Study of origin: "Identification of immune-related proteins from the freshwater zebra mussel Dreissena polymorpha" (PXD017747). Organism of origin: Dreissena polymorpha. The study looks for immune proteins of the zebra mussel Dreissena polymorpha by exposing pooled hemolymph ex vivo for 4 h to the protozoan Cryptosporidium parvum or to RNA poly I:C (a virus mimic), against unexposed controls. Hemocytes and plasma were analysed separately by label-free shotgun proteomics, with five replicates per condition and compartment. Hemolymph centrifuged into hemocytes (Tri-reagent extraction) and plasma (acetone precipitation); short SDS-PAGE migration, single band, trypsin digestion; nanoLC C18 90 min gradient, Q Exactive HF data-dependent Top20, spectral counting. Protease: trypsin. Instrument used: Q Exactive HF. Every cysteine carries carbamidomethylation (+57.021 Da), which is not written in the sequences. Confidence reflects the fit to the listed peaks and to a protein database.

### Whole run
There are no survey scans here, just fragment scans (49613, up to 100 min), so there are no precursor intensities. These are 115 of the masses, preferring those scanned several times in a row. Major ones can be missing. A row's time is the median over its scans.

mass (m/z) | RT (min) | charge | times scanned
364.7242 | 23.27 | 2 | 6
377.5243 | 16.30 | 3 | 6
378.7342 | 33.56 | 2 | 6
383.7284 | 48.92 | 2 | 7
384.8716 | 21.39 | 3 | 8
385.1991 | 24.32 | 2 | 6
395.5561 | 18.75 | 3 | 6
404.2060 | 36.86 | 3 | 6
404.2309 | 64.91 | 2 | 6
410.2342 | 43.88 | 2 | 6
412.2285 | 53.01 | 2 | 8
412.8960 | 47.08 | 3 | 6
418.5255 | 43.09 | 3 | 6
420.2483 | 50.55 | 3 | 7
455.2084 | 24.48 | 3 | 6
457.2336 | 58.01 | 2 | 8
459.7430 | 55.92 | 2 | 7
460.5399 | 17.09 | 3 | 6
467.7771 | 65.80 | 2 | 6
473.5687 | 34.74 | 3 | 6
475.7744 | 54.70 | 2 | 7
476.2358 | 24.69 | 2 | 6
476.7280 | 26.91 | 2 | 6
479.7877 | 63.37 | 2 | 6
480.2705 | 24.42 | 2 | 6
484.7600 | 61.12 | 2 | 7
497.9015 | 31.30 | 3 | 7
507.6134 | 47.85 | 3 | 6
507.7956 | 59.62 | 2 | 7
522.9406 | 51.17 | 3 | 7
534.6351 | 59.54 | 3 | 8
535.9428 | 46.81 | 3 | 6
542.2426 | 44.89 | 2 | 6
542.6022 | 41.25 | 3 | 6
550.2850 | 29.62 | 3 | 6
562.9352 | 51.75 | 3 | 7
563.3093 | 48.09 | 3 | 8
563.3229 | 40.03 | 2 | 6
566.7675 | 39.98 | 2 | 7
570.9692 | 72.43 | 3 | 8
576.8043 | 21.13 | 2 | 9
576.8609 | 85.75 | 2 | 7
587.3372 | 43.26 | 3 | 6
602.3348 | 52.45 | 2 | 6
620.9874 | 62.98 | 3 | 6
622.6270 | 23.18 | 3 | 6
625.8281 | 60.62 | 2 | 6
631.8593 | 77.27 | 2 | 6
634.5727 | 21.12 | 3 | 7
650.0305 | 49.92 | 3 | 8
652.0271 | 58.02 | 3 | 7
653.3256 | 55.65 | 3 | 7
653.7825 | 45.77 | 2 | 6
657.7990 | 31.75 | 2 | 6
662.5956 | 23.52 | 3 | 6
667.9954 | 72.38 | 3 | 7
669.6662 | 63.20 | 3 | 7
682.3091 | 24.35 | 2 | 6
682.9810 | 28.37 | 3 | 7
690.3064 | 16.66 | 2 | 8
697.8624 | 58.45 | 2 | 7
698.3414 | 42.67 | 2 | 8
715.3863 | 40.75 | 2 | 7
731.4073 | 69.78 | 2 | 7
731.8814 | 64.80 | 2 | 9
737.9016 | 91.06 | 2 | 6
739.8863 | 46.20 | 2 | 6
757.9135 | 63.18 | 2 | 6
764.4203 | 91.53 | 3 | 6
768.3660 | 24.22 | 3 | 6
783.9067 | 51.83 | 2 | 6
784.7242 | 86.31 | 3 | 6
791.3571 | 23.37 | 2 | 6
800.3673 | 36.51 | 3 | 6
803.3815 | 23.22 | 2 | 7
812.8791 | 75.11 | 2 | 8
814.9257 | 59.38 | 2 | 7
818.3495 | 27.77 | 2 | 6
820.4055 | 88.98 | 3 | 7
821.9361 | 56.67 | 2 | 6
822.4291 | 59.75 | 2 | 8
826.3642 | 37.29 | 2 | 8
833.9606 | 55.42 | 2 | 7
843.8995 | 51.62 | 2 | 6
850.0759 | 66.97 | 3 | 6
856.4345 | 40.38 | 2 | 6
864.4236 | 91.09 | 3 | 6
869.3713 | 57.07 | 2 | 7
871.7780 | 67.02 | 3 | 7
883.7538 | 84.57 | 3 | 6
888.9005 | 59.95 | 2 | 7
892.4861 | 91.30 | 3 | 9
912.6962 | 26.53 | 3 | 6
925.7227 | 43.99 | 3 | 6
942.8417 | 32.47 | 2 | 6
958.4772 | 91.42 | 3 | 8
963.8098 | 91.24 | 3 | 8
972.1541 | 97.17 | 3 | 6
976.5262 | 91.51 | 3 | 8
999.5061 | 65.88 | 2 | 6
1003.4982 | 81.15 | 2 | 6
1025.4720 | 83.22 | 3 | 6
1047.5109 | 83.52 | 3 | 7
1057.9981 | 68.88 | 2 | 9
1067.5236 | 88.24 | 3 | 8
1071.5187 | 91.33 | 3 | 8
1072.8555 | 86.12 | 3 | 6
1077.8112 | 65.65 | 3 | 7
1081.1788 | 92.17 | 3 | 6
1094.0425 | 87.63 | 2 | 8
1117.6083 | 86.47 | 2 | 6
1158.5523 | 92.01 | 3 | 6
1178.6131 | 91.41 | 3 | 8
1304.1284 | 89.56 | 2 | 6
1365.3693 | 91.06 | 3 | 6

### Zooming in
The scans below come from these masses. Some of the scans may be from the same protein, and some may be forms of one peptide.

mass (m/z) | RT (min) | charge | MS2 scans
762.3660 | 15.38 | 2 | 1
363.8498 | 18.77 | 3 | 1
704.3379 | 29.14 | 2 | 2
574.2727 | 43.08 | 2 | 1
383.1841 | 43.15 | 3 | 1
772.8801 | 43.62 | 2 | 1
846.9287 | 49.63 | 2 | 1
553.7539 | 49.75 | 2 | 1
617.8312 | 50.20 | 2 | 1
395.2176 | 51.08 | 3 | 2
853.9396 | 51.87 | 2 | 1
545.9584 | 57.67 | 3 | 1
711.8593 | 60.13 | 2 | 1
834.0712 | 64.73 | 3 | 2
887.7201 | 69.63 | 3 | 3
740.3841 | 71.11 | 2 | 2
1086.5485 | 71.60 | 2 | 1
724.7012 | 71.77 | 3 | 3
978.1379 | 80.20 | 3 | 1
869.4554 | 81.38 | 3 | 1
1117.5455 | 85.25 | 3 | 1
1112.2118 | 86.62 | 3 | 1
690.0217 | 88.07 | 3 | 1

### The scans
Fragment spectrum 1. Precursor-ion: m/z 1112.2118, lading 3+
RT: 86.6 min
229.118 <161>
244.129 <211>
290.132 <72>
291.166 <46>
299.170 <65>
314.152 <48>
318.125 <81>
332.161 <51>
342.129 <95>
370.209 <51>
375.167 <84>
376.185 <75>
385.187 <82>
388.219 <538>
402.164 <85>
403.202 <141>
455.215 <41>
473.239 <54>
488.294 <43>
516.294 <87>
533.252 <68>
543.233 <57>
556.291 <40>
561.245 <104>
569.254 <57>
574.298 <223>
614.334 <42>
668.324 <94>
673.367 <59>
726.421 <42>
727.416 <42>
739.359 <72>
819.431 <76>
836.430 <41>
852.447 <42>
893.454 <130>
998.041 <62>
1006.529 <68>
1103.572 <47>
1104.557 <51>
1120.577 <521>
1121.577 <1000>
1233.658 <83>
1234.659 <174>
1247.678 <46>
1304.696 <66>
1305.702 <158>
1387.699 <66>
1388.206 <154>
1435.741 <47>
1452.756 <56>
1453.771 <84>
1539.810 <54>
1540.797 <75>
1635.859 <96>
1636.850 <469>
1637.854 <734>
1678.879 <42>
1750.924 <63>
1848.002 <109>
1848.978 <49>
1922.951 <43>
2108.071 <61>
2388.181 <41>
Identified fragments: 291.166: y3; 388.219: y4; 574.298: y5; 673.367: y6; 836.430: y7; 893.454: y8; 1006.529: y9; 1247.678: y12; 1678.879: y16; 1922.951: y18; 1103.572: y21(2+); 1387.699: y26(2+); 244.129: b3; 375.167: b4; 561.245: b5; 370.209: y4-18; 556.291: y5-18; 543.233: b5-18; 533.252: a5; 342.129: int. PED; 455.215: int. PEDL; 569.254: int. PEDLN; 668.324: int. PEDLNV; 1388.206: y26(2+)+i
Candidates:
1) GSVMWPEDLNVAIEDKDSTGALLGYVWPSGK - confident, 99%
From: Maltase (DPMN_083432, A0A9D3Y8W0)

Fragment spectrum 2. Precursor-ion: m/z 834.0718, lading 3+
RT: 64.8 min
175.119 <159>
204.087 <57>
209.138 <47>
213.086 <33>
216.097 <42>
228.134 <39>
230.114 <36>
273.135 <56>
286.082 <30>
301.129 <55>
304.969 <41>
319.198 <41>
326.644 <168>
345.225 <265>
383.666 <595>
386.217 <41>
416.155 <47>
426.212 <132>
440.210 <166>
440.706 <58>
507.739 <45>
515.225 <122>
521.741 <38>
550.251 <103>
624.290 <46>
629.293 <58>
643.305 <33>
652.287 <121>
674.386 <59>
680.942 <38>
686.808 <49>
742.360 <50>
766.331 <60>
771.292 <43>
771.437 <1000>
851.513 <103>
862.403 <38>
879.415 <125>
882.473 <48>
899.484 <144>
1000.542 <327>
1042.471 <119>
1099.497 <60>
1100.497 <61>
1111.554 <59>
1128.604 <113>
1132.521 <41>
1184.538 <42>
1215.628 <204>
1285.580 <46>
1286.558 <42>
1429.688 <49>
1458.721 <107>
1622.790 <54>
Identified fragments: 175.119: y1; 345.225: y3; 674.386: y6; 771.437: y7; 386.217: y7(2+); 899.484: y8; 1000.542: y9; 1128.604: y10; 1215.628: y11; 1458.721: y13; 301.129: b2; 416.155: b3; 515.225: b4; 652.287: b5; 326.644: b5(2+); 766.331: b6; 383.666: b6(2+); 879.415: b7; 440.210: b7(2+); 1042.471: b8; 521.741: b8(2+); 1099.497: b9; 550.251: b9(2+); 1285.580: b10; 686.808: b11(2+); 882.473: y8-17; 1111.554: y10-17; 273.135: a2; 624.290: a5; 216.097: int. SQ; 228.134: int. NL; 230.114: int. QT; 1100.497: b9+i
Candidates:
1) HYDVHNLYGWSQTQPTLDAVR - confident, 99%
From: Maltase (DPMN_083432, A0A9D3Y8W0)

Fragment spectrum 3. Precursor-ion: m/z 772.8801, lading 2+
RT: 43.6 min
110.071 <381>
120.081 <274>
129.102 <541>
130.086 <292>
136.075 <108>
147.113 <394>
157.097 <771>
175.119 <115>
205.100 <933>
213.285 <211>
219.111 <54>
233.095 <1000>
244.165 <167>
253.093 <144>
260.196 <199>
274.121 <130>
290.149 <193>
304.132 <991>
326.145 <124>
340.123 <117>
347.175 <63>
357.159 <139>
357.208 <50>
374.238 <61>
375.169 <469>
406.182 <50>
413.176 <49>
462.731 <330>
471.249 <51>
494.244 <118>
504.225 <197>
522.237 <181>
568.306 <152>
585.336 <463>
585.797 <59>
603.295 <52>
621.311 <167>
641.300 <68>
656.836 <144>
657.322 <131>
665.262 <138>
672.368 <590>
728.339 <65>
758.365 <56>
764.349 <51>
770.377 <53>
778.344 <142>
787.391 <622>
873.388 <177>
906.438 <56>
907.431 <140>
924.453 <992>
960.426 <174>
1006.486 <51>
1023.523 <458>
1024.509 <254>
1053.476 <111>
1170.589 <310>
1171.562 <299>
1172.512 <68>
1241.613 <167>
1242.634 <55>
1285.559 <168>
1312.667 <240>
Identified fragments: 147.113: y1; 260.196: y2; 374.238: y3; 585.336: y5; 672.368: y6; 787.391: y7; 924.453: y8; 462.731: y8(2+); 1023.523: y9; 1170.589: y10; 585.797: y10(2+); 1241.613: y11; 1312.667: y12; 656.836: y12(2+); 233.095: b2; 304.132: b3; 375.169: b4; 522.237: b5; 621.311: b6; 758.365: b7; 873.388: b8; 960.426: b9; 1285.559: b12; 129.102: y1-18; 130.086: y1-17; 357.208: y3-17; 471.249: y4-17; 568.306: y5-17; 770.377: y7-17; 906.438: y8-18; 907.431: y8-17; 1006.486: y9-17; 357.159: b4-18; 504.225: b5-18; 603.295: b6-18; 205.100: a2; 347.175: a4; 494.244: a5; 219.111: int. AF; 253.093: int. HD; 274.121: int. MAA; 290.149: int. AAF; 326.145: int. PNN; 340.123: int. HDS; 413.176: int. SPNN; 110.071: Imm-H; 120.081: Imm-F
Candidates:
1) TMAAFVHDSPNNLK - confident, 99%
From: Maltase (DPMN_083432, A0A9D3Y8W0)

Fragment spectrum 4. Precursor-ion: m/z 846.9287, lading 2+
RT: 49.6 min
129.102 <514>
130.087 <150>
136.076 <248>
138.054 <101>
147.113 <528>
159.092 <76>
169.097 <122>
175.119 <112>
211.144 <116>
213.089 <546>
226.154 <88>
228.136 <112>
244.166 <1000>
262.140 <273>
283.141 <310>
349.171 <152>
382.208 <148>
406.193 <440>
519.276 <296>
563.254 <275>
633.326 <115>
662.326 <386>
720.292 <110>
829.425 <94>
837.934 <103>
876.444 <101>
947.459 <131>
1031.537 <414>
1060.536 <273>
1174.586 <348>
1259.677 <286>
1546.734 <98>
Identified fragments: 147.113: y1; 262.140: y2; 349.171: y3; 406.193: y4; 519.276: y5; 633.326: y6; 1031.537: y10; 563.254: b5; 662.326: b6; 947.459: b9; 1060.536: b10; 1174.586: b11; 129.102: y1-18; 130.087: y1-17; 837.934: p-18(2+); 228.136: int. LN; 136.076: Imm-Y
Candidates:
1) GGRYEVPSTLNLGSDK - confident, 99%
From: Maltase (DPMN_083432, A0A9D3Y8W0)

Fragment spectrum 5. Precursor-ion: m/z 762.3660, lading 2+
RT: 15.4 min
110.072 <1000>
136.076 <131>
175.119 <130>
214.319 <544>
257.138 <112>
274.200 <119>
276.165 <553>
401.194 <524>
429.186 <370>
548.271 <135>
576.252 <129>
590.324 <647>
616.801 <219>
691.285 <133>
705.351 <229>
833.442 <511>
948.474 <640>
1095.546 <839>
Identified fragments: 175.119: y1; 276.165: y2; 590.324: y5; 705.351: y6; 833.442: y7; 948.474: y8; 1095.546: y9; 548.271: y9(2+); 616.801: y10(2+); 429.186: b4; 576.252: b5; 691.285: b6; 401.194: b7-18(2+); 110.072: Imm-H; 136.076: Imm-Y
Candidates:
1) AGYHFDKDGKETR - confident, 99%
From: Maltase (DPMN_083432, A0A9D3Y8W0)

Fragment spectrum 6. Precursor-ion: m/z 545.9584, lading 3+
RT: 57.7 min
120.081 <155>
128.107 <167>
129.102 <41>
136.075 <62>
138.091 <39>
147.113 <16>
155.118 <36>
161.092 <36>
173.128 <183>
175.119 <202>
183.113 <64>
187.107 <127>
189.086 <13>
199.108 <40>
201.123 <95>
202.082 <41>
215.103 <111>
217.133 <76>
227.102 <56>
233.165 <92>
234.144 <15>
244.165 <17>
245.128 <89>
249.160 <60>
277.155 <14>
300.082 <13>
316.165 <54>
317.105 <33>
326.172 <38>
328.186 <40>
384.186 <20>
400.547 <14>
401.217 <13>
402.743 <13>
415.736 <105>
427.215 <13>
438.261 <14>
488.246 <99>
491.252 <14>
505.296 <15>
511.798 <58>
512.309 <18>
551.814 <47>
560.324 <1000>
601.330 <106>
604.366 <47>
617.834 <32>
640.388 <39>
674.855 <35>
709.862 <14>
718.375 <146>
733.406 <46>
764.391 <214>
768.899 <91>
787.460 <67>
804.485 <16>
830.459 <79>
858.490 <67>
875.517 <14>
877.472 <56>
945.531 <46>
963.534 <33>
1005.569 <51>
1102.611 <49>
Identified fragments: 175.119: y1; 804.485: y6; 402.743: y6(2+); 875.517: y7; 438.261: y7(2+); 511.798: y8(2+); 560.324: y9(2+); 617.834: y10(2+); 674.855: y11(2+); 718.375: y12(2+); 768.899: y13(2+); 201.123: b2; 640.388: y5-17; 787.460: y6-17; 858.490: y7-17; 1005.569: y8-17; 1102.611: y9-17; 551.814: y9-17(2+); 709.862: y12-17(2+); 183.113: b2-18; 384.186: b4-18; 173.128: a2; 161.092: int. TS-28; 189.086: int. TS; 202.082: int. SN; 217.133: int. PF-28; 245.128: int. PF; 316.165: int. PFA; 120.081: Imm-F
Candidates:
1) VTSNDPFAFQVVRR - confident, 99%
From: Maltase (DPMN_083432, A0A9D3Y8W0)

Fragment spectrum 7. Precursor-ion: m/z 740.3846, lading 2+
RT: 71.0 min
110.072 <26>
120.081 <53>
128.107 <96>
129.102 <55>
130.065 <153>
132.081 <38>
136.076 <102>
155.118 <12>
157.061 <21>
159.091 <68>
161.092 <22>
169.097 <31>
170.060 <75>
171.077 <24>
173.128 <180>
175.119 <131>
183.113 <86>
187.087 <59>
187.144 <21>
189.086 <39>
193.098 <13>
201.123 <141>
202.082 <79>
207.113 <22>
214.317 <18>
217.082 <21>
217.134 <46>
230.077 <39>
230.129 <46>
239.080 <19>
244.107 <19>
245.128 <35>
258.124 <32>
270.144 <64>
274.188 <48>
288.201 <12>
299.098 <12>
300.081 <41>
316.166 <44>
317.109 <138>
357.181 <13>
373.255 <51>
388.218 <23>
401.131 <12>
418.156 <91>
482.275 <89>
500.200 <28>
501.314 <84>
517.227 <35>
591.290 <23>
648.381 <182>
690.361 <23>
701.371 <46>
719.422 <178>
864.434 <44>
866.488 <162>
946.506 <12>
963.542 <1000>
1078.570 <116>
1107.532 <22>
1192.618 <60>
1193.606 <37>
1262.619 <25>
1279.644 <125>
Compared with scan 6, this peptide measures about 156.10 Da lighter. Shared peaks include scan 6's b2 and y1. Moved by the same mass, divided by the ion's charge: that scan's y6 to 648.381 (y5 here), y7 to 719.422 (y6 here), y9(2+) to 482.275 (y8(2+) here).
Identified fragments: 175.119: y1; 274.188: y2; 373.255: y3; 501.314: y4; 648.381: y5; 719.422: y6; 866.488: y7; 963.542: y8; 482.275: y8(2+); 1078.570: y9; 1192.618: y10; 1279.644: y11; 201.123: b2; 517.227: b5; 946.506: y8-17; 1262.619: y11-17; 183.113: b2-18; 270.144: b3-18; 500.200: b5-17; 173.128: a2; 161.092: int. TS-28; 171.077: int. TS-18; 189.086: int. TS; 202.082: int. SN; 217.134: int. PF-28; 230.077: int. ND; 245.128: int. PF; 299.098: int. SND-18; 316.166: int. PFA; 317.109: int. SND; 418.156: int. TSND; 591.290: int. PFAFQ; 690.361: int. PFAFQV; 120.081: Imm-F
Candidates:
1) VTSNDPFAFQVVR - confident, 99%
From: Maltase (DPMN_083432, A0A9D3Y8W0)

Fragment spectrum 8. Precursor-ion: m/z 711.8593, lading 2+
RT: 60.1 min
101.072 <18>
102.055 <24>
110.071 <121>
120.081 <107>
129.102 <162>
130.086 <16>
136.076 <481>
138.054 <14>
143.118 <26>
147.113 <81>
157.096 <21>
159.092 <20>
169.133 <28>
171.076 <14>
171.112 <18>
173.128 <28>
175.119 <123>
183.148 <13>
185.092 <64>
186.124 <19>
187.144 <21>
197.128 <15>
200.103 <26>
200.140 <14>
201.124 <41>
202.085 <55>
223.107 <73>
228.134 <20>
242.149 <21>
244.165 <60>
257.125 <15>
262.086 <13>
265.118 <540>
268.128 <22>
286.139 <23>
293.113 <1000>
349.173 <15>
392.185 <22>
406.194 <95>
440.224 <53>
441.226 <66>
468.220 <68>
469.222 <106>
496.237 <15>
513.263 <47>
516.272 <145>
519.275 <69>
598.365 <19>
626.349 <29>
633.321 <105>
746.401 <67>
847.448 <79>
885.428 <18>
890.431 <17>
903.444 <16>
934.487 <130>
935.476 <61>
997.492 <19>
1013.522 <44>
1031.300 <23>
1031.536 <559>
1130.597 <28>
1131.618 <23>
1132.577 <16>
Compared with scan 4, this peptide measures about 270.14 Da lighter. The peaks in common include scan 4's y1, y3, y4, y5, y6 and y10. Moved by the same mass: scan 4's b5 to 293.113 (b2 here), b6 to 392.185 (b3 here).
Identified fragments: 147.113: y1; 349.173: y3; 406.194: y4; 519.275: y5; 633.321: y6; 746.401: y7; 847.448: y8; 934.487: y9; 1031.536: y10; 516.272: y10(2+); 1130.597: y11; 293.113: b2; 392.185: b3; 129.102: y1-18; 130.086: y1-17; 1013.522: y10-18; 265.118: a2; 143.118: int. LG-28; 157.096: int. PS-28; 169.133: int. VP-28; 171.112: int. LG; 185.092: int. PS; 197.128: int. VP; 200.140: int. LN-28; 228.134: int. LN; 268.128: int. PST-18; 286.139: int. PST; 513.263: int. PSTLN; 626.349: int. PSTLNL; 102.055: Imm-E; 136.076: Imm-Y
Candidates:
1) YEVPSTLNLGSDK - confident, 99%
From: Maltase (DPMN_083432, A0A9D3Y8W0)

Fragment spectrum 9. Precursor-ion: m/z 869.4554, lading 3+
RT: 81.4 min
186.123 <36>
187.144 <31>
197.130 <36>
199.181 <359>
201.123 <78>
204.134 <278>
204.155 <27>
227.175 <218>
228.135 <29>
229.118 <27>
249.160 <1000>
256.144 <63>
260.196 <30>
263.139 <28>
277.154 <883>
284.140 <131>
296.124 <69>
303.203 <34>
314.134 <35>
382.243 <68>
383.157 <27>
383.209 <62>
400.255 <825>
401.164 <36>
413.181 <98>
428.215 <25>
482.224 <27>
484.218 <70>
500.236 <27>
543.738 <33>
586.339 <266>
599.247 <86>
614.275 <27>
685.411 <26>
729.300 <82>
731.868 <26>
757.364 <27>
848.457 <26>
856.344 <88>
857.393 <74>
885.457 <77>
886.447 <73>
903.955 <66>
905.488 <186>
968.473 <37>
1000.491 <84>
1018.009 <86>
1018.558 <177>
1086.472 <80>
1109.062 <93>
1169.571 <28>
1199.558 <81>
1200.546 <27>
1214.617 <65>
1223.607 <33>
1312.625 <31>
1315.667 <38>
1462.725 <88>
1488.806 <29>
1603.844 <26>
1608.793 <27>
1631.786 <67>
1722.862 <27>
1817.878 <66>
Identified fragments: 204.134: y2; 303.203: y3; 400.255: y4; 586.339: y5; 685.411: y6; 848.457: y7; 905.488: y8; 1018.558: y9; 1488.806: y13; 1603.844: y14; 1109.062: y20(2+); 277.154: b2; 186.123: y2-18; 382.243: y4-18; 249.160: a2; 197.130: int. PV; 199.181: int. IL-28; 201.123: int. DI-28; 227.175: int. IL; 229.118: int. DI; 256.144: int. WP-28; 263.139: int. YV; 284.140: int. WP; 296.124: int. PSE-18; 314.134: int. PSE; 383.209: int. VWP; 401.164: int. PSES; 500.236: int. PSESV; 614.275: int. PSESVN
Candidates:
1) LYIPSESVNDKNDILGYVWPVGK - confident, 99%
From: Maltase (DPMN_083432, A0A9D3Y8W0)

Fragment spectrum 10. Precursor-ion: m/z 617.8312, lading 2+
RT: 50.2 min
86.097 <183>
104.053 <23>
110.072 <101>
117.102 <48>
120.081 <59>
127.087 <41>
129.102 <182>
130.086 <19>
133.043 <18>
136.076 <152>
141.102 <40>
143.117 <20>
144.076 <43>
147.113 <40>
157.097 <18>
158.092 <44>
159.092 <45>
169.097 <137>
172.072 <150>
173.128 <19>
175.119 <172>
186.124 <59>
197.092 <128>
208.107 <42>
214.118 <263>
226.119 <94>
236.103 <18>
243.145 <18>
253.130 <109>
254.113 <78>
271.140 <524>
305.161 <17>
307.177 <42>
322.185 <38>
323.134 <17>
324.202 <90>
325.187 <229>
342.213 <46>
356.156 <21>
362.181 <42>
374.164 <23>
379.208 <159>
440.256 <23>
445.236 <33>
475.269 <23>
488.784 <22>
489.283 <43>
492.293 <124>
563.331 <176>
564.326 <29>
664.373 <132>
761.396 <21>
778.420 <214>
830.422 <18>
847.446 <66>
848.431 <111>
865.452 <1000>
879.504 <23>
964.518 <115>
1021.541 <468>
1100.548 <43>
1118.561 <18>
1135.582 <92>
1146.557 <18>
Identified fragments: 175.119: y1; 322.185: y2; 379.208: y3; 492.293: y4; 563.331: y5; 664.373: y6; 778.420: y7; 865.452: y8; 964.518: y9; 1021.541: y10; 1135.582: y11; 214.118: b2; 271.140: b3; 158.092: y1-17; 305.161: y2-17; 362.181: y3-17; 475.269: y4-17; 761.396: y7-17; 847.446: y8-18; 848.431: y8-17; 1118.561: y11-17; 197.092: b2-17; 253.130: b3-18; 254.113: b3-17; 186.124: a2; 243.145: a3; 129.102: int. GV-28; 144.076: int. NG-28; 157.097: int. GV; 172.072: int. NG; 374.164: int. SNTA; 86.097: Imm-L/I; 120.081: Imm-F
Candidates:
1) VNGVSNTALGFR - confident, 99%
From: Maltase (DPMN_083432, A0A9D3Y8W0)

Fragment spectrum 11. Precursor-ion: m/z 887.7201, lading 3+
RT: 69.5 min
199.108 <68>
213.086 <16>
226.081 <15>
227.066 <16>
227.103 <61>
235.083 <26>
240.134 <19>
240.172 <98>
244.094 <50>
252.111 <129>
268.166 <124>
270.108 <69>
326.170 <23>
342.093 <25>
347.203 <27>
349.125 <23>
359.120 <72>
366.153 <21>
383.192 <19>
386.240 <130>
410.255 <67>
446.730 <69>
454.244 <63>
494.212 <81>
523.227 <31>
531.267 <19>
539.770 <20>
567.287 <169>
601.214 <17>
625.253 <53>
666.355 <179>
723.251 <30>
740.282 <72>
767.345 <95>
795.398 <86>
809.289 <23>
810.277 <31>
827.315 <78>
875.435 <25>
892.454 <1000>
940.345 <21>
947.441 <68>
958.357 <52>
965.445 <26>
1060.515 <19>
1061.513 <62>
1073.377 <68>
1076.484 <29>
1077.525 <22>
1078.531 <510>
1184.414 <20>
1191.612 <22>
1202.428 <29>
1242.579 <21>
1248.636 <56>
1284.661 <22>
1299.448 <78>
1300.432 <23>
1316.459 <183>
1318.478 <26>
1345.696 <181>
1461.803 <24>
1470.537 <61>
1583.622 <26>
Identified fragments: 347.203: y3; 567.287: y5; 666.355: y6; 795.398: y7; 892.454: y8; 446.730: y8(2+); 1078.531: y9; 539.770: y9(2+); 1191.612: y10; 1248.636: y11; 1345.696: y12; 252.111: b2; 366.153: b3; 494.212: b4; 625.253: b5; 740.282: b6; 827.315: b7; 958.357: b8; 1073.377: b9; 601.214: b10(2+); 1316.459: b11; 1470.537: b13; 1583.622: b14; 875.435: y8-17; 1060.515: y9-18; 1061.513: y9-17; 235.083: b2-17; 349.125: b3-17; 723.251: b6-17; 809.289: b7-18; 810.277: b7-17; 940.345: b8-18; 1184.414: b10-17; 1299.448: b11-17; 199.108: int. PE-28; 213.086: int. DP; 227.103: int. PE; 244.094: int. DQ; 268.166: int. PGI; 270.108: int. DPG; 326.170: int. PEV; 359.120: int. DQD; 383.192: int. DPGI; 454.244: int. PGIW
Candidates:
1) NHNQMDSMDQDPGIWPEVGYATR - confident, 99%
From: Maltase (DPMN_083432, A0A9D3Y8W0)

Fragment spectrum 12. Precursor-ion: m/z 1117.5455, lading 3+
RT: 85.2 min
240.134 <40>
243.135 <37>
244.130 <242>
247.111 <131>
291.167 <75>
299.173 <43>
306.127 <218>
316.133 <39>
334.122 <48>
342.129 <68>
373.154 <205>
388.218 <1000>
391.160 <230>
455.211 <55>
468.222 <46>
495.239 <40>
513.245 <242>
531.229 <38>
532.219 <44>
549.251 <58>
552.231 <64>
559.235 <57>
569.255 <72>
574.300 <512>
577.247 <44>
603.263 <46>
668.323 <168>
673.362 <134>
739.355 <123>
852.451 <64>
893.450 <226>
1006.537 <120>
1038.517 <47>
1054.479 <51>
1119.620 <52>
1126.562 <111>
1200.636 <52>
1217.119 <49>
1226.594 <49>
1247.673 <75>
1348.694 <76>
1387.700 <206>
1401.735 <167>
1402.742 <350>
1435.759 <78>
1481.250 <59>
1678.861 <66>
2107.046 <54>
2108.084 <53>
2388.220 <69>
Against scan 1, this peptide measures about 16.00 Da heavier. Shared peaks include scan 1's y4, y5, y6, y8, y9, y12, y16 and y26(2+). Shifted by that mass: scan 1's b4 to 391.160, b5 to 577.247.
Identified fragments: 291.167: y3; 388.218: y4; 574.300: y5; 673.362: y6; 893.450: y8; 1006.537: y9; 1119.620: y10; 1247.673: y12; 1435.759: y14; 1678.861: y16; 2107.046: y20; 1217.119: y23(2+); 1387.700: y26(2+); 244.130: b3; 391.160: b4; 577.247: b5; 373.154: b4-18; 513.245: b5-64; 559.235: b5-18; 549.251: a5; 243.135: int. IE; 247.111: int. VM[+15.9949]; 306.127: int. M[+15.9949]W-28; 334.122: int. M[+15.9949]W; 342.129: int. PED; 455.211: int. PEDL; 569.255: int. PEDLN; 668.323: int. PEDLNV
Candidates:
1) GSVM[+15.9949]WPEDLNVAIEDKDSTGALLGYVWPSGK - confident, 99%
From: Maltase (DPMN_083432, A0A9D3Y8W0)

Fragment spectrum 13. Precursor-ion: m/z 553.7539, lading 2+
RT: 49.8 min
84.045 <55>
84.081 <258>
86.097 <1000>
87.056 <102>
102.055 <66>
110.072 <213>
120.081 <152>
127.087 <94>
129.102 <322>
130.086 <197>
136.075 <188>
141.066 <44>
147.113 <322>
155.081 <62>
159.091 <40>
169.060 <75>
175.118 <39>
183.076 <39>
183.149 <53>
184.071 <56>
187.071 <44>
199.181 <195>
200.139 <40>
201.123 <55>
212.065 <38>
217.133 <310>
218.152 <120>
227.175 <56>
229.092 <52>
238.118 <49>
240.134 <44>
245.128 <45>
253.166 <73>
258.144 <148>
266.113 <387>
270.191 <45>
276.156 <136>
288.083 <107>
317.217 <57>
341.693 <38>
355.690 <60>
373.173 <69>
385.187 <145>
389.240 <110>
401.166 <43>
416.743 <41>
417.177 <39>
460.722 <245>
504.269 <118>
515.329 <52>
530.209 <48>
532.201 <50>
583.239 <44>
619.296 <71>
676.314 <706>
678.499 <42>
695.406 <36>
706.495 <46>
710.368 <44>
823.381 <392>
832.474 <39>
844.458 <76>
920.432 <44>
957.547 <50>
Identified fragments: 147.113: y1; 276.156: y2; 389.240: y3; 504.269: y4; 619.296: y5; 676.314: y6; 823.381: y7; 920.432: y8; 460.722: y8(2+); 187.071: b2; 129.102: y1-18; 130.086: y1-17; 258.144: y2-18; 169.060: b2-18; 266.113: b3-18; 102.055: a1; 127.087: int. GP-28; 155.081: int. GP; 217.133: int. PF-28; 245.128: int. PF; 288.083: int. GDD; 401.166: int. GDDL; 417.177: int. PFGD; 532.201: int. PFGDD; 84.045: Imm-E-18; 84.081: Imm-K-17; 86.097: Imm-L/I; 120.081: Imm-F
Candidates:
1) EGPFGDDLEK - confident, 99%
From: Maltase (DPMN_083432, A0A9D3Y8W0)

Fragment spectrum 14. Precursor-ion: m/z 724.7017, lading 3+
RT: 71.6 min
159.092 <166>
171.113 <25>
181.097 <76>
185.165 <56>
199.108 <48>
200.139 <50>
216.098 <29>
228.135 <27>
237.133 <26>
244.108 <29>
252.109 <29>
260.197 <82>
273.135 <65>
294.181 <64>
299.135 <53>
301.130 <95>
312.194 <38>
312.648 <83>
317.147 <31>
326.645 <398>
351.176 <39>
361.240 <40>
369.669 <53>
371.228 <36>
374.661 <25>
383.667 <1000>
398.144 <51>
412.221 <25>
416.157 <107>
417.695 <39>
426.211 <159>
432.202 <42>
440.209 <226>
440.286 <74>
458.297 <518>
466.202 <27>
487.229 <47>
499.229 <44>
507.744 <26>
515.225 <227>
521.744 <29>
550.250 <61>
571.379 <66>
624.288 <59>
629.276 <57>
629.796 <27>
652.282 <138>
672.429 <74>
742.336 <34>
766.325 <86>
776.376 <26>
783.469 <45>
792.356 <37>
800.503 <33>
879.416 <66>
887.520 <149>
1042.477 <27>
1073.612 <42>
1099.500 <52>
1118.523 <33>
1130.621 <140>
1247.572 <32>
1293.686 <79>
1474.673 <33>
Identified fragments: 260.197: y2; 361.240: y3; 458.297: y4; 571.379: y5; 672.429: y6; 887.520: y8; 1073.612: y9; 1130.621: y10; 1293.686: y11; 301.130: b2; 416.157: b3; 515.225: b4; 652.282: b5; 326.645: b5(2+); 766.325: b6; 383.667: b6(2+); 879.416: b7; 440.209: b7(2+); 1042.477: b8; 521.744: b8(2+); 1099.500: b9; 550.250: b9(2+); 440.286: y4-18; 783.469: y7-17; 398.144: b3-18; 374.661: b6-18(2+); 792.356: b13-18(2+); 273.135: a2; 487.229: a4; 624.288: a5; 171.113: int. PT-28; 181.097: int. PT-18; 199.108: int. PT; 200.139: int. NL-28; 216.098: int. SQ; 228.135: int. NL; 237.133: int. VH; 244.108: int. GW; 252.109: int. HN; 294.181: int. TLP-18; 299.135: int. SQT-18; 312.194: int. TLP; 317.147: int. SQT; 351.176: int. VHN; 466.202: int. DVHN; 159.092: Imm-W
Candidates:
1) HYDVHNLYGWSQTLPTLK - confident, 99%
From: Maltase (DPMN_083432, A0A9D3Y8W0)

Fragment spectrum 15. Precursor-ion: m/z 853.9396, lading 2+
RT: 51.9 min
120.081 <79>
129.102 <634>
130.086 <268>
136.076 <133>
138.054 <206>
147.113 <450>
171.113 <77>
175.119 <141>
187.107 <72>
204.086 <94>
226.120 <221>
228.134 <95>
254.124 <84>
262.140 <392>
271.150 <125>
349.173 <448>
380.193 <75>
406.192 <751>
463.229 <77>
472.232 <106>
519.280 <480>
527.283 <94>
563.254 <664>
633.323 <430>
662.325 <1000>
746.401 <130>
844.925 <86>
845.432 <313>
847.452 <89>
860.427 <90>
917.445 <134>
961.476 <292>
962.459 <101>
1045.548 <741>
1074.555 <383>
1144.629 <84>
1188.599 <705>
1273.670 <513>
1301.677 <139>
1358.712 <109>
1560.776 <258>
Identified fragments: none
Candidates: no reliable match

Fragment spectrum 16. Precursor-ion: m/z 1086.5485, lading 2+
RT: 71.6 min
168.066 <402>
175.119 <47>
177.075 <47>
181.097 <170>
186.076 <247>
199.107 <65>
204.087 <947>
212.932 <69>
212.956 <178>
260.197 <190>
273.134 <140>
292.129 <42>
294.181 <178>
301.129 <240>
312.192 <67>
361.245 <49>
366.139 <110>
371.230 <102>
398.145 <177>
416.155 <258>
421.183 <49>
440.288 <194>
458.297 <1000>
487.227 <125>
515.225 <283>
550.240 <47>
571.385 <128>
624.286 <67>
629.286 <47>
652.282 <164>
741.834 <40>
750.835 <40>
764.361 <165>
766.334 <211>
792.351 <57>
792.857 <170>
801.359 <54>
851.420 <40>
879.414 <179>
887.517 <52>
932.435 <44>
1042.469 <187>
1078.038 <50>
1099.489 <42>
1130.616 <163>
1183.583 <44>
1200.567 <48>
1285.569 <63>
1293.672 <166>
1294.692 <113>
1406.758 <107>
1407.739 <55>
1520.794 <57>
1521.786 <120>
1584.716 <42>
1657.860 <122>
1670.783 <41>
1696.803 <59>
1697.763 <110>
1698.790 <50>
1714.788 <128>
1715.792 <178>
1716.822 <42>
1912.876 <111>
Same neutral mass as scan 14, in a different charge state and at about the same time. The peaks in common include that scan's b9, y2, y3, y4, y5, y8, y10 and y11.
Identified fragments: 260.197: y2; 361.245: y3; 458.297: y4; 571.385: y5; 887.517: y8; 1130.616: y10; 1293.672: y11; 1406.758: y12; 1520.794: y13; 1657.860: y14; 301.129: b2; 416.155: b3; 515.225: b4; 652.282: b5; 766.334: b6; 879.414: b7; 1042.469: b8; 1099.489: b9; 1285.569: b10; 750.835: b12(2+); 801.359: b13(2+); 1714.788: b14; 1912.876: b16; 440.288: y4-18; 398.145: b3-18; 741.834: b12-18(2+); 792.351: b13-18(2+); 792.857: b13-17(2+); 1696.803: b14-18; 1697.763: b14-17; 273.134: a2; 487.227: a4; 624.286: a5; 1078.038: p-17(2+); 181.097: int. PT-18; 199.107: int. PT; 294.181: int. TLP-18; 312.192: int. TLP; 1715.792: b14+i
Candidates:
1) HYDVHNLYGWSQTLPTLK - confident, 99%
From: Maltase (DPMN_083432, A0A9D3Y8W0)

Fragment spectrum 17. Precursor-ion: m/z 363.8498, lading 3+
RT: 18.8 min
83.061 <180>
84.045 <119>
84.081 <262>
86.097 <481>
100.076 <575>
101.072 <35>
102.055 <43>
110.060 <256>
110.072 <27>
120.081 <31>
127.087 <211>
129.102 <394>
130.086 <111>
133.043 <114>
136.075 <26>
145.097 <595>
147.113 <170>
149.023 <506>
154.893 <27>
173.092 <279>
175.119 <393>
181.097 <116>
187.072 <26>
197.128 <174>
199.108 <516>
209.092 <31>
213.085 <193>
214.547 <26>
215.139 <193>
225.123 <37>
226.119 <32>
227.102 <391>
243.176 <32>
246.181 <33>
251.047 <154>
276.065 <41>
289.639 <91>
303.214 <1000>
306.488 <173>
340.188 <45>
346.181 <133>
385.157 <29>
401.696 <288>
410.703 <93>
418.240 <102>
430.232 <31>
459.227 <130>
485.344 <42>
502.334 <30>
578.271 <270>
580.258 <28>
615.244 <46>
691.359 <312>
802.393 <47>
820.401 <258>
Identified fragments: 175.119: y1; 303.214: y2; 418.240: y3; 578.271: y4; 289.639: y4(2+); 691.359: y5; 346.181: y5(2+); 820.401: y6; 410.703: y6(2+); 459.227: y7(2+); 306.488: y7(3+); 173.092: b2; 802.393: y6-18; 401.696: y6-18(2+); 145.097: a2; 181.097: int. TP-18; 199.108: int. TP; 209.092: int. PE-18; 227.102: int. PE; 276.065: int. CD; 340.188: int. PEL; 615.244: int. PELCD; 84.045: Imm-E-18; 84.081: Imm-K-17; 86.097: Imm-L/I; 102.055: Imm-E; 133.043: Imm-C(cam)
Candidates:
1) ATPELCDKR - confident, 99%
From: Maltase (DPMN_083432, A0A9D3Y8W0)

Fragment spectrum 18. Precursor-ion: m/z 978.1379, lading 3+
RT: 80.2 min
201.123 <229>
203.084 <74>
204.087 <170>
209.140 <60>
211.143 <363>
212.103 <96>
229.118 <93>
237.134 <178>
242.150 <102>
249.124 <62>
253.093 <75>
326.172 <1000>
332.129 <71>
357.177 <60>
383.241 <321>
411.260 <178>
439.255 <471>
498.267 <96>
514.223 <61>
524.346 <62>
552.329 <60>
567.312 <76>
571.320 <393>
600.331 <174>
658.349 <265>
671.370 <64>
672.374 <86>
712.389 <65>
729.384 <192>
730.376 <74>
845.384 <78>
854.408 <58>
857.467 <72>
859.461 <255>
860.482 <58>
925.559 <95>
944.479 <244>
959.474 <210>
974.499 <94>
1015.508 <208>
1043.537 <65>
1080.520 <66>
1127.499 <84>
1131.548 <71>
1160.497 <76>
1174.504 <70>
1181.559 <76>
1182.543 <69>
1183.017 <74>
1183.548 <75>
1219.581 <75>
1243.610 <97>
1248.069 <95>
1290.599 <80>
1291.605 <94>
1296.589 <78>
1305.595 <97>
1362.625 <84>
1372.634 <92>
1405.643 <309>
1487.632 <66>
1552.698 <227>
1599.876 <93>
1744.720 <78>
Identified fragments: 383.241: y3; 498.267: y4; 712.389: y6; 859.461: y7; 974.499: y8; 1219.581: y10; 1290.599: y11; 1405.643: y12; 1552.698: y13; 845.384: y14(2+); 211.143: b2; 439.255: b4; 552.329: b5; 1015.508: b9; 1243.610: b11; 1296.589: y22-17(2+); 411.260: a4; 524.346: a5; 326.172: int. PLD; 357.177: int. DIQ; 567.312: int. PLDIQ; 730.376: int. PLDIQY; 1291.605: y11+i
Candidates:
1) IPLDIQYGDIDHFDANMDFTLDHVK - probable, 90%
From: Maltase (DPMN_083432, A0A9D3Y8W0)

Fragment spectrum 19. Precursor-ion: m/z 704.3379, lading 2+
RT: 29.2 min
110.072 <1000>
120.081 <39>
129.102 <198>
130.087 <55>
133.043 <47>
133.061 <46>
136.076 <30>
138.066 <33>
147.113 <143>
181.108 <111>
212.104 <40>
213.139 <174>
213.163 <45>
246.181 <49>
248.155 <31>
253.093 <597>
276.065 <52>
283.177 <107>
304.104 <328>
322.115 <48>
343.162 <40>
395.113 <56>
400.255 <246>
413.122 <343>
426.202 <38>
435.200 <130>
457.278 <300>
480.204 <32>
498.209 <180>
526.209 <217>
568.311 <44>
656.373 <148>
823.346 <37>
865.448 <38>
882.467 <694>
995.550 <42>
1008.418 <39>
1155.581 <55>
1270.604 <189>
Identified fragments: 147.113: y1; 246.181: y2; 400.255: y4; 457.278: y5; 656.373: y7; 882.467: y9; 995.550: y10; 1155.581: y11; 1270.604: y12; 253.093: b2; 413.122: b3; 526.209: b4; 823.346: b7; 1008.418: b9; 129.102: y1-18; 130.087: y1-17; 568.311: y6-17; 865.448: y9-17; 395.113: b3-18; 498.209: a4; 212.104: int. GPG; 276.065: int. DC; 110.072: Imm-H; 133.043: Imm-C(cam)
Candidates:
1) HDCIPEAQGPGVK - confident, 99%
From: Maltase (DPMN_083432, A0A9D3Y8W0)

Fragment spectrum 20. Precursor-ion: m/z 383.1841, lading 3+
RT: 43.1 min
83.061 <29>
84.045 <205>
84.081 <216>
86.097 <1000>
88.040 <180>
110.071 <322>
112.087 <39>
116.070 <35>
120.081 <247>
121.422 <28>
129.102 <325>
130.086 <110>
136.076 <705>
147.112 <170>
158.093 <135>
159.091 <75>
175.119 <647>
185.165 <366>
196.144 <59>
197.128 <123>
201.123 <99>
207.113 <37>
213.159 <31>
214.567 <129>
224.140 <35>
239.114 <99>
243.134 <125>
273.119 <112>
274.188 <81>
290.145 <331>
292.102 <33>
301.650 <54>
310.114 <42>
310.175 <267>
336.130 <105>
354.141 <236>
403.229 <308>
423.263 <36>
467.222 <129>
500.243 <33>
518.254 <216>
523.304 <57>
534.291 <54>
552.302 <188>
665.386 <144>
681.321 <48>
Identified fragments: 175.119: y1; 290.145: y2; 403.229: y3; 518.254: y4; 681.321: y5; 354.141: b3; 467.222: b4; 158.093: y1-17; 273.119: y2-17; 500.243: y4-18; 336.130: b3-18; 88.040: a1; 239.114: int. TH; 86.097: Imm-L/I; 110.071: Imm-H; 112.087: Imm-R-17; 136.076: Imm-Y
Candidates:
1) DTHLYDLDR - confident, 99%
From: Maltase (DPMN_083432, A0A9D3Y8W0)

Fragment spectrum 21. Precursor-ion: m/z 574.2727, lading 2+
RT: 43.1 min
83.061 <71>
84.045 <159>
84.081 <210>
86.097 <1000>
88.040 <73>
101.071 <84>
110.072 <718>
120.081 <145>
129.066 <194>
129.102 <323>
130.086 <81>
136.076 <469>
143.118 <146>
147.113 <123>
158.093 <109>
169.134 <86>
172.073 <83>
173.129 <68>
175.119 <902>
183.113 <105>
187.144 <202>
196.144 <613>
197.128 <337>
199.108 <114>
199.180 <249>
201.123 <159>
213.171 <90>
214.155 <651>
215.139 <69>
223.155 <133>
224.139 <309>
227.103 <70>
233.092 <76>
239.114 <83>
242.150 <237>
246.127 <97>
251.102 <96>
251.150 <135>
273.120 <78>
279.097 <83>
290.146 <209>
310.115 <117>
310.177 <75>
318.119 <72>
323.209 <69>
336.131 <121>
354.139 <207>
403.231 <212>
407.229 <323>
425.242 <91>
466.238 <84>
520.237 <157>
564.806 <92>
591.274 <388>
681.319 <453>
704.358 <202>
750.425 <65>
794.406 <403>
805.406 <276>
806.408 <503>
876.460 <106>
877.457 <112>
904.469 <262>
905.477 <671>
Same neutral mass as scan 20, at another charge and at about the same time. Recurring here: scan 20's b3, y1, y2, y3 and y5.
Identified fragments: 175.119: y1; 290.146: y2; 403.231: y3; 681.319: y5; 794.406: y6; 466.238: y7(2+); 354.139: b3; 158.093: y1-17; 273.120: y2-17; 336.131: b3-18; 88.040: a1; 86.097: Imm-L/I; 110.072: Imm-H; 136.076: Imm-Y
Candidates:
1) DTHLYDLDR - confident, 99%
From: Maltase (DPMN_083432, A0A9D3Y8W0)
Probably co-isolated: QIVTIATEDR (2+), giving 242.150: b2; 520.237: y4; 591.274: y5; 704.358: y6; 805.406: y7; 904.469: y8

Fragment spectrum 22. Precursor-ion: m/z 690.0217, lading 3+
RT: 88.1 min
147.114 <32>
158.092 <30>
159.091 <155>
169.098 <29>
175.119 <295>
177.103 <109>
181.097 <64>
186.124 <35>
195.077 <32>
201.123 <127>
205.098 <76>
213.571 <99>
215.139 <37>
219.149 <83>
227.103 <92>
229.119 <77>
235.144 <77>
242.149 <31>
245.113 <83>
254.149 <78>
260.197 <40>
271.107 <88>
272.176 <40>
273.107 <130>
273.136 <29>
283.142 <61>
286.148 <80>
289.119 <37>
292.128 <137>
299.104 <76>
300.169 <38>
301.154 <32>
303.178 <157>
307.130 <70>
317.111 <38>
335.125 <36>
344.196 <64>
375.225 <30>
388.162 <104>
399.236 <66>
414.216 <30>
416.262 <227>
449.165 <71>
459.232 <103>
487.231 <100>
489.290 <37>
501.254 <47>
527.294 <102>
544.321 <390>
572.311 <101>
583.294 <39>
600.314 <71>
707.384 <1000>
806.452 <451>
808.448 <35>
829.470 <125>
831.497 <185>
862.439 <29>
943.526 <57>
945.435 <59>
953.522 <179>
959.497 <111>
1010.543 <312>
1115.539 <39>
Identified fragments: 175.119: y1; 303.178: y2; 416.262: y3; 544.321: y4; 707.384: y5; 806.452: y6; 953.522: y7; 1010.543: y8; 301.154: b3; 487.231: b4; 600.314: b5; 945.435: b8; 1115.539: b10; 158.092: y1-17; 286.148: y2-17; 399.236: y3-17; 527.294: y4-17; 169.098: b2-18; 283.142: b3-18; 583.294: b5-17; 177.103: int. GF-28; 201.123: int. DL-28; 205.098: int. GF; 229.119: int. DL; 242.149: int. QL; 272.176: int. WI-28; 292.128: int. YQ; 300.169: int. WI; 388.162: int. SNW; 414.216: int. NWI; 159.091: Imm-W
Candidates:
1) VSNWIETDLGFVYQLQR - confident, 99%
From: Maltase (DPMN_083432, A0A9D3Y8W0)

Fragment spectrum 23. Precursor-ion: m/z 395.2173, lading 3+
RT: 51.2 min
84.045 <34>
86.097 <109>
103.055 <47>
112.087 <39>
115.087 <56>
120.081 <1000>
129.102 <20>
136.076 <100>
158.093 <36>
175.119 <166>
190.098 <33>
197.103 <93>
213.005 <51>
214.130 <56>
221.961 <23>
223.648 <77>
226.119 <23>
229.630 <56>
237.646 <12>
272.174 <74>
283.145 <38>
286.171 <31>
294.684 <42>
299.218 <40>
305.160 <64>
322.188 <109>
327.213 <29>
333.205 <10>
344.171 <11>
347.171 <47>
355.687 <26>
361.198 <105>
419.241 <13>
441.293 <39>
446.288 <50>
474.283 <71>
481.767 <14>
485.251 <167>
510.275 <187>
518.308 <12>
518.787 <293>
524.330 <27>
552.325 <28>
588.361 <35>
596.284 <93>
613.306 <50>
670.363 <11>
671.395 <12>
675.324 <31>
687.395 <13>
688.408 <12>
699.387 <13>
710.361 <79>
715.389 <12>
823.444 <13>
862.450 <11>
Identified fragments: 175.119: y1; 322.188: y2; 485.251: y3; 613.306: y4; 710.361: y5; 355.687: y5(2+); 823.444: y6; 518.787: y8(2+); 361.198: b3; 474.283: b4; 237.646: b4(2+); 286.171: b5(2+); 699.387: b6; 862.450: b7; 158.093: y1-17; 305.160: y2-17; 596.284: y4-17; 347.171: y5-17(2+); 481.767: y7-17(2+); 510.275: y8-17(2+); 344.171: b3-17; 333.205: a3; 446.288: a4; 671.395: a6; 214.130: int. GR; 226.119: int. PQ; 327.213: int. GRL; 84.045: Imm-Q-17; 86.097: Imm-L/I; 112.087: Imm-R-17; 120.081: Imm-F; 136.076: Imm-Y
Candidates:
1) FGRLPQYFR - confident, 99%
From: Maltase (DPMN_083432, A0A9D3Y8W0)

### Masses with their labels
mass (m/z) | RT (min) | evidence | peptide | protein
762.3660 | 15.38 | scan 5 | AGYHFDKDGKETR | Maltase (A0A9D3Y8W0)
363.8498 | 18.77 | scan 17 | ATPELCDKR | Maltase (A0A9D3Y8W0)
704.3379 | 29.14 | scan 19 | HDCIPEAQGPGVK | Maltase (A0A9D3Y8W0)
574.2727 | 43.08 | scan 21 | DTHLYDLDR | Maltase (A0A9D3Y8W0)
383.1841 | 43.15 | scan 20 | DTHLYDLDR | Maltase (A0A9D3Y8W0)
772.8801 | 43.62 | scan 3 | TMAAFVHDSPNNLK | Maltase (A0A9D3Y8W0)
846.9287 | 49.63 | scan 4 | GGRYEVPSTLNLGSDK | Maltase (A0A9D3Y8W0)
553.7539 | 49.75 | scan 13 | EGPFGDDLEK | Maltase (A0A9D3Y8W0)
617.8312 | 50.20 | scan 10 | VNGVSNTALGFR | Maltase (A0A9D3Y8W0)
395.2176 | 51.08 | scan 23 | FGRLPQYFR | Maltase (A0A9D3Y8W0)
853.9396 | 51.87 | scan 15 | unlabelled | -
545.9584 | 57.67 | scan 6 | VTSNDPFAFQVVRR | Maltase (A0A9D3Y8W0)
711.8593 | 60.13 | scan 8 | YEVPSTLNLGSDK | Maltase (A0A9D3Y8W0)
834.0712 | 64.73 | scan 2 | HYDVHNLYGWSQTQPTLDAVR | Maltase (A0A9D3Y8W0)
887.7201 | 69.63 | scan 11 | NHNQMDSMDQDPGIWPEVGYATR | Maltase (A0A9D3Y8W0)
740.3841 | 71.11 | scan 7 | VTSNDPFAFQVVR | Maltase (A0A9D3Y8W0)
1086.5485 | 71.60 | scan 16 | HYDVHNLYGWSQTLPTLK | Maltase (A0A9D3Y8W0)
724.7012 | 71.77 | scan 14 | HYDVHNLYGWSQTLPTLK | Maltase (A0A9D3Y8W0)
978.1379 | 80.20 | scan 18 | IPLDIQYGDIDHFDANMDFTLDHVK | Maltase (A0A9D3Y8W0)
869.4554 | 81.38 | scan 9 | LYIPSESVNDKNDILGYVWPVGK | Maltase (A0A9D3Y8W0)
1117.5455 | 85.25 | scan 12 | GSVM[+15.9949]WPEDLNVAIEDKDSTGALLGYVWPSGK | Maltase (A0A9D3Y8W0)
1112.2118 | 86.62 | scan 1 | GSVMWPEDLNVAIEDKDSTGALLGYVWPSGK | Maltase (A0A9D3Y8W0)
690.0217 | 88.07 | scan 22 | VSNWIETDLGFVYQLQR | Maltase (A0A9D3Y8W0)

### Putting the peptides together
- Scans 1, 2, 3, 4, 5, 6, 7, 8, 9, 10, 11, 12, 13, 14, 16, 17, 18, 19, 20, 21, 22 and 23: 19 peptides of Maltase (DPMN_083432, A0A9D3Y8W0). These scans cover residues 138-146, 171-182, 190-199, 436-469, 504-534, 612-624, 644-661, 749-771, 809-817, 1020-1032, 1066-1082, 1121-1136, 1146-1159, 1412-1434, 1512-1525 and 1546-1566 of its 2752 residues.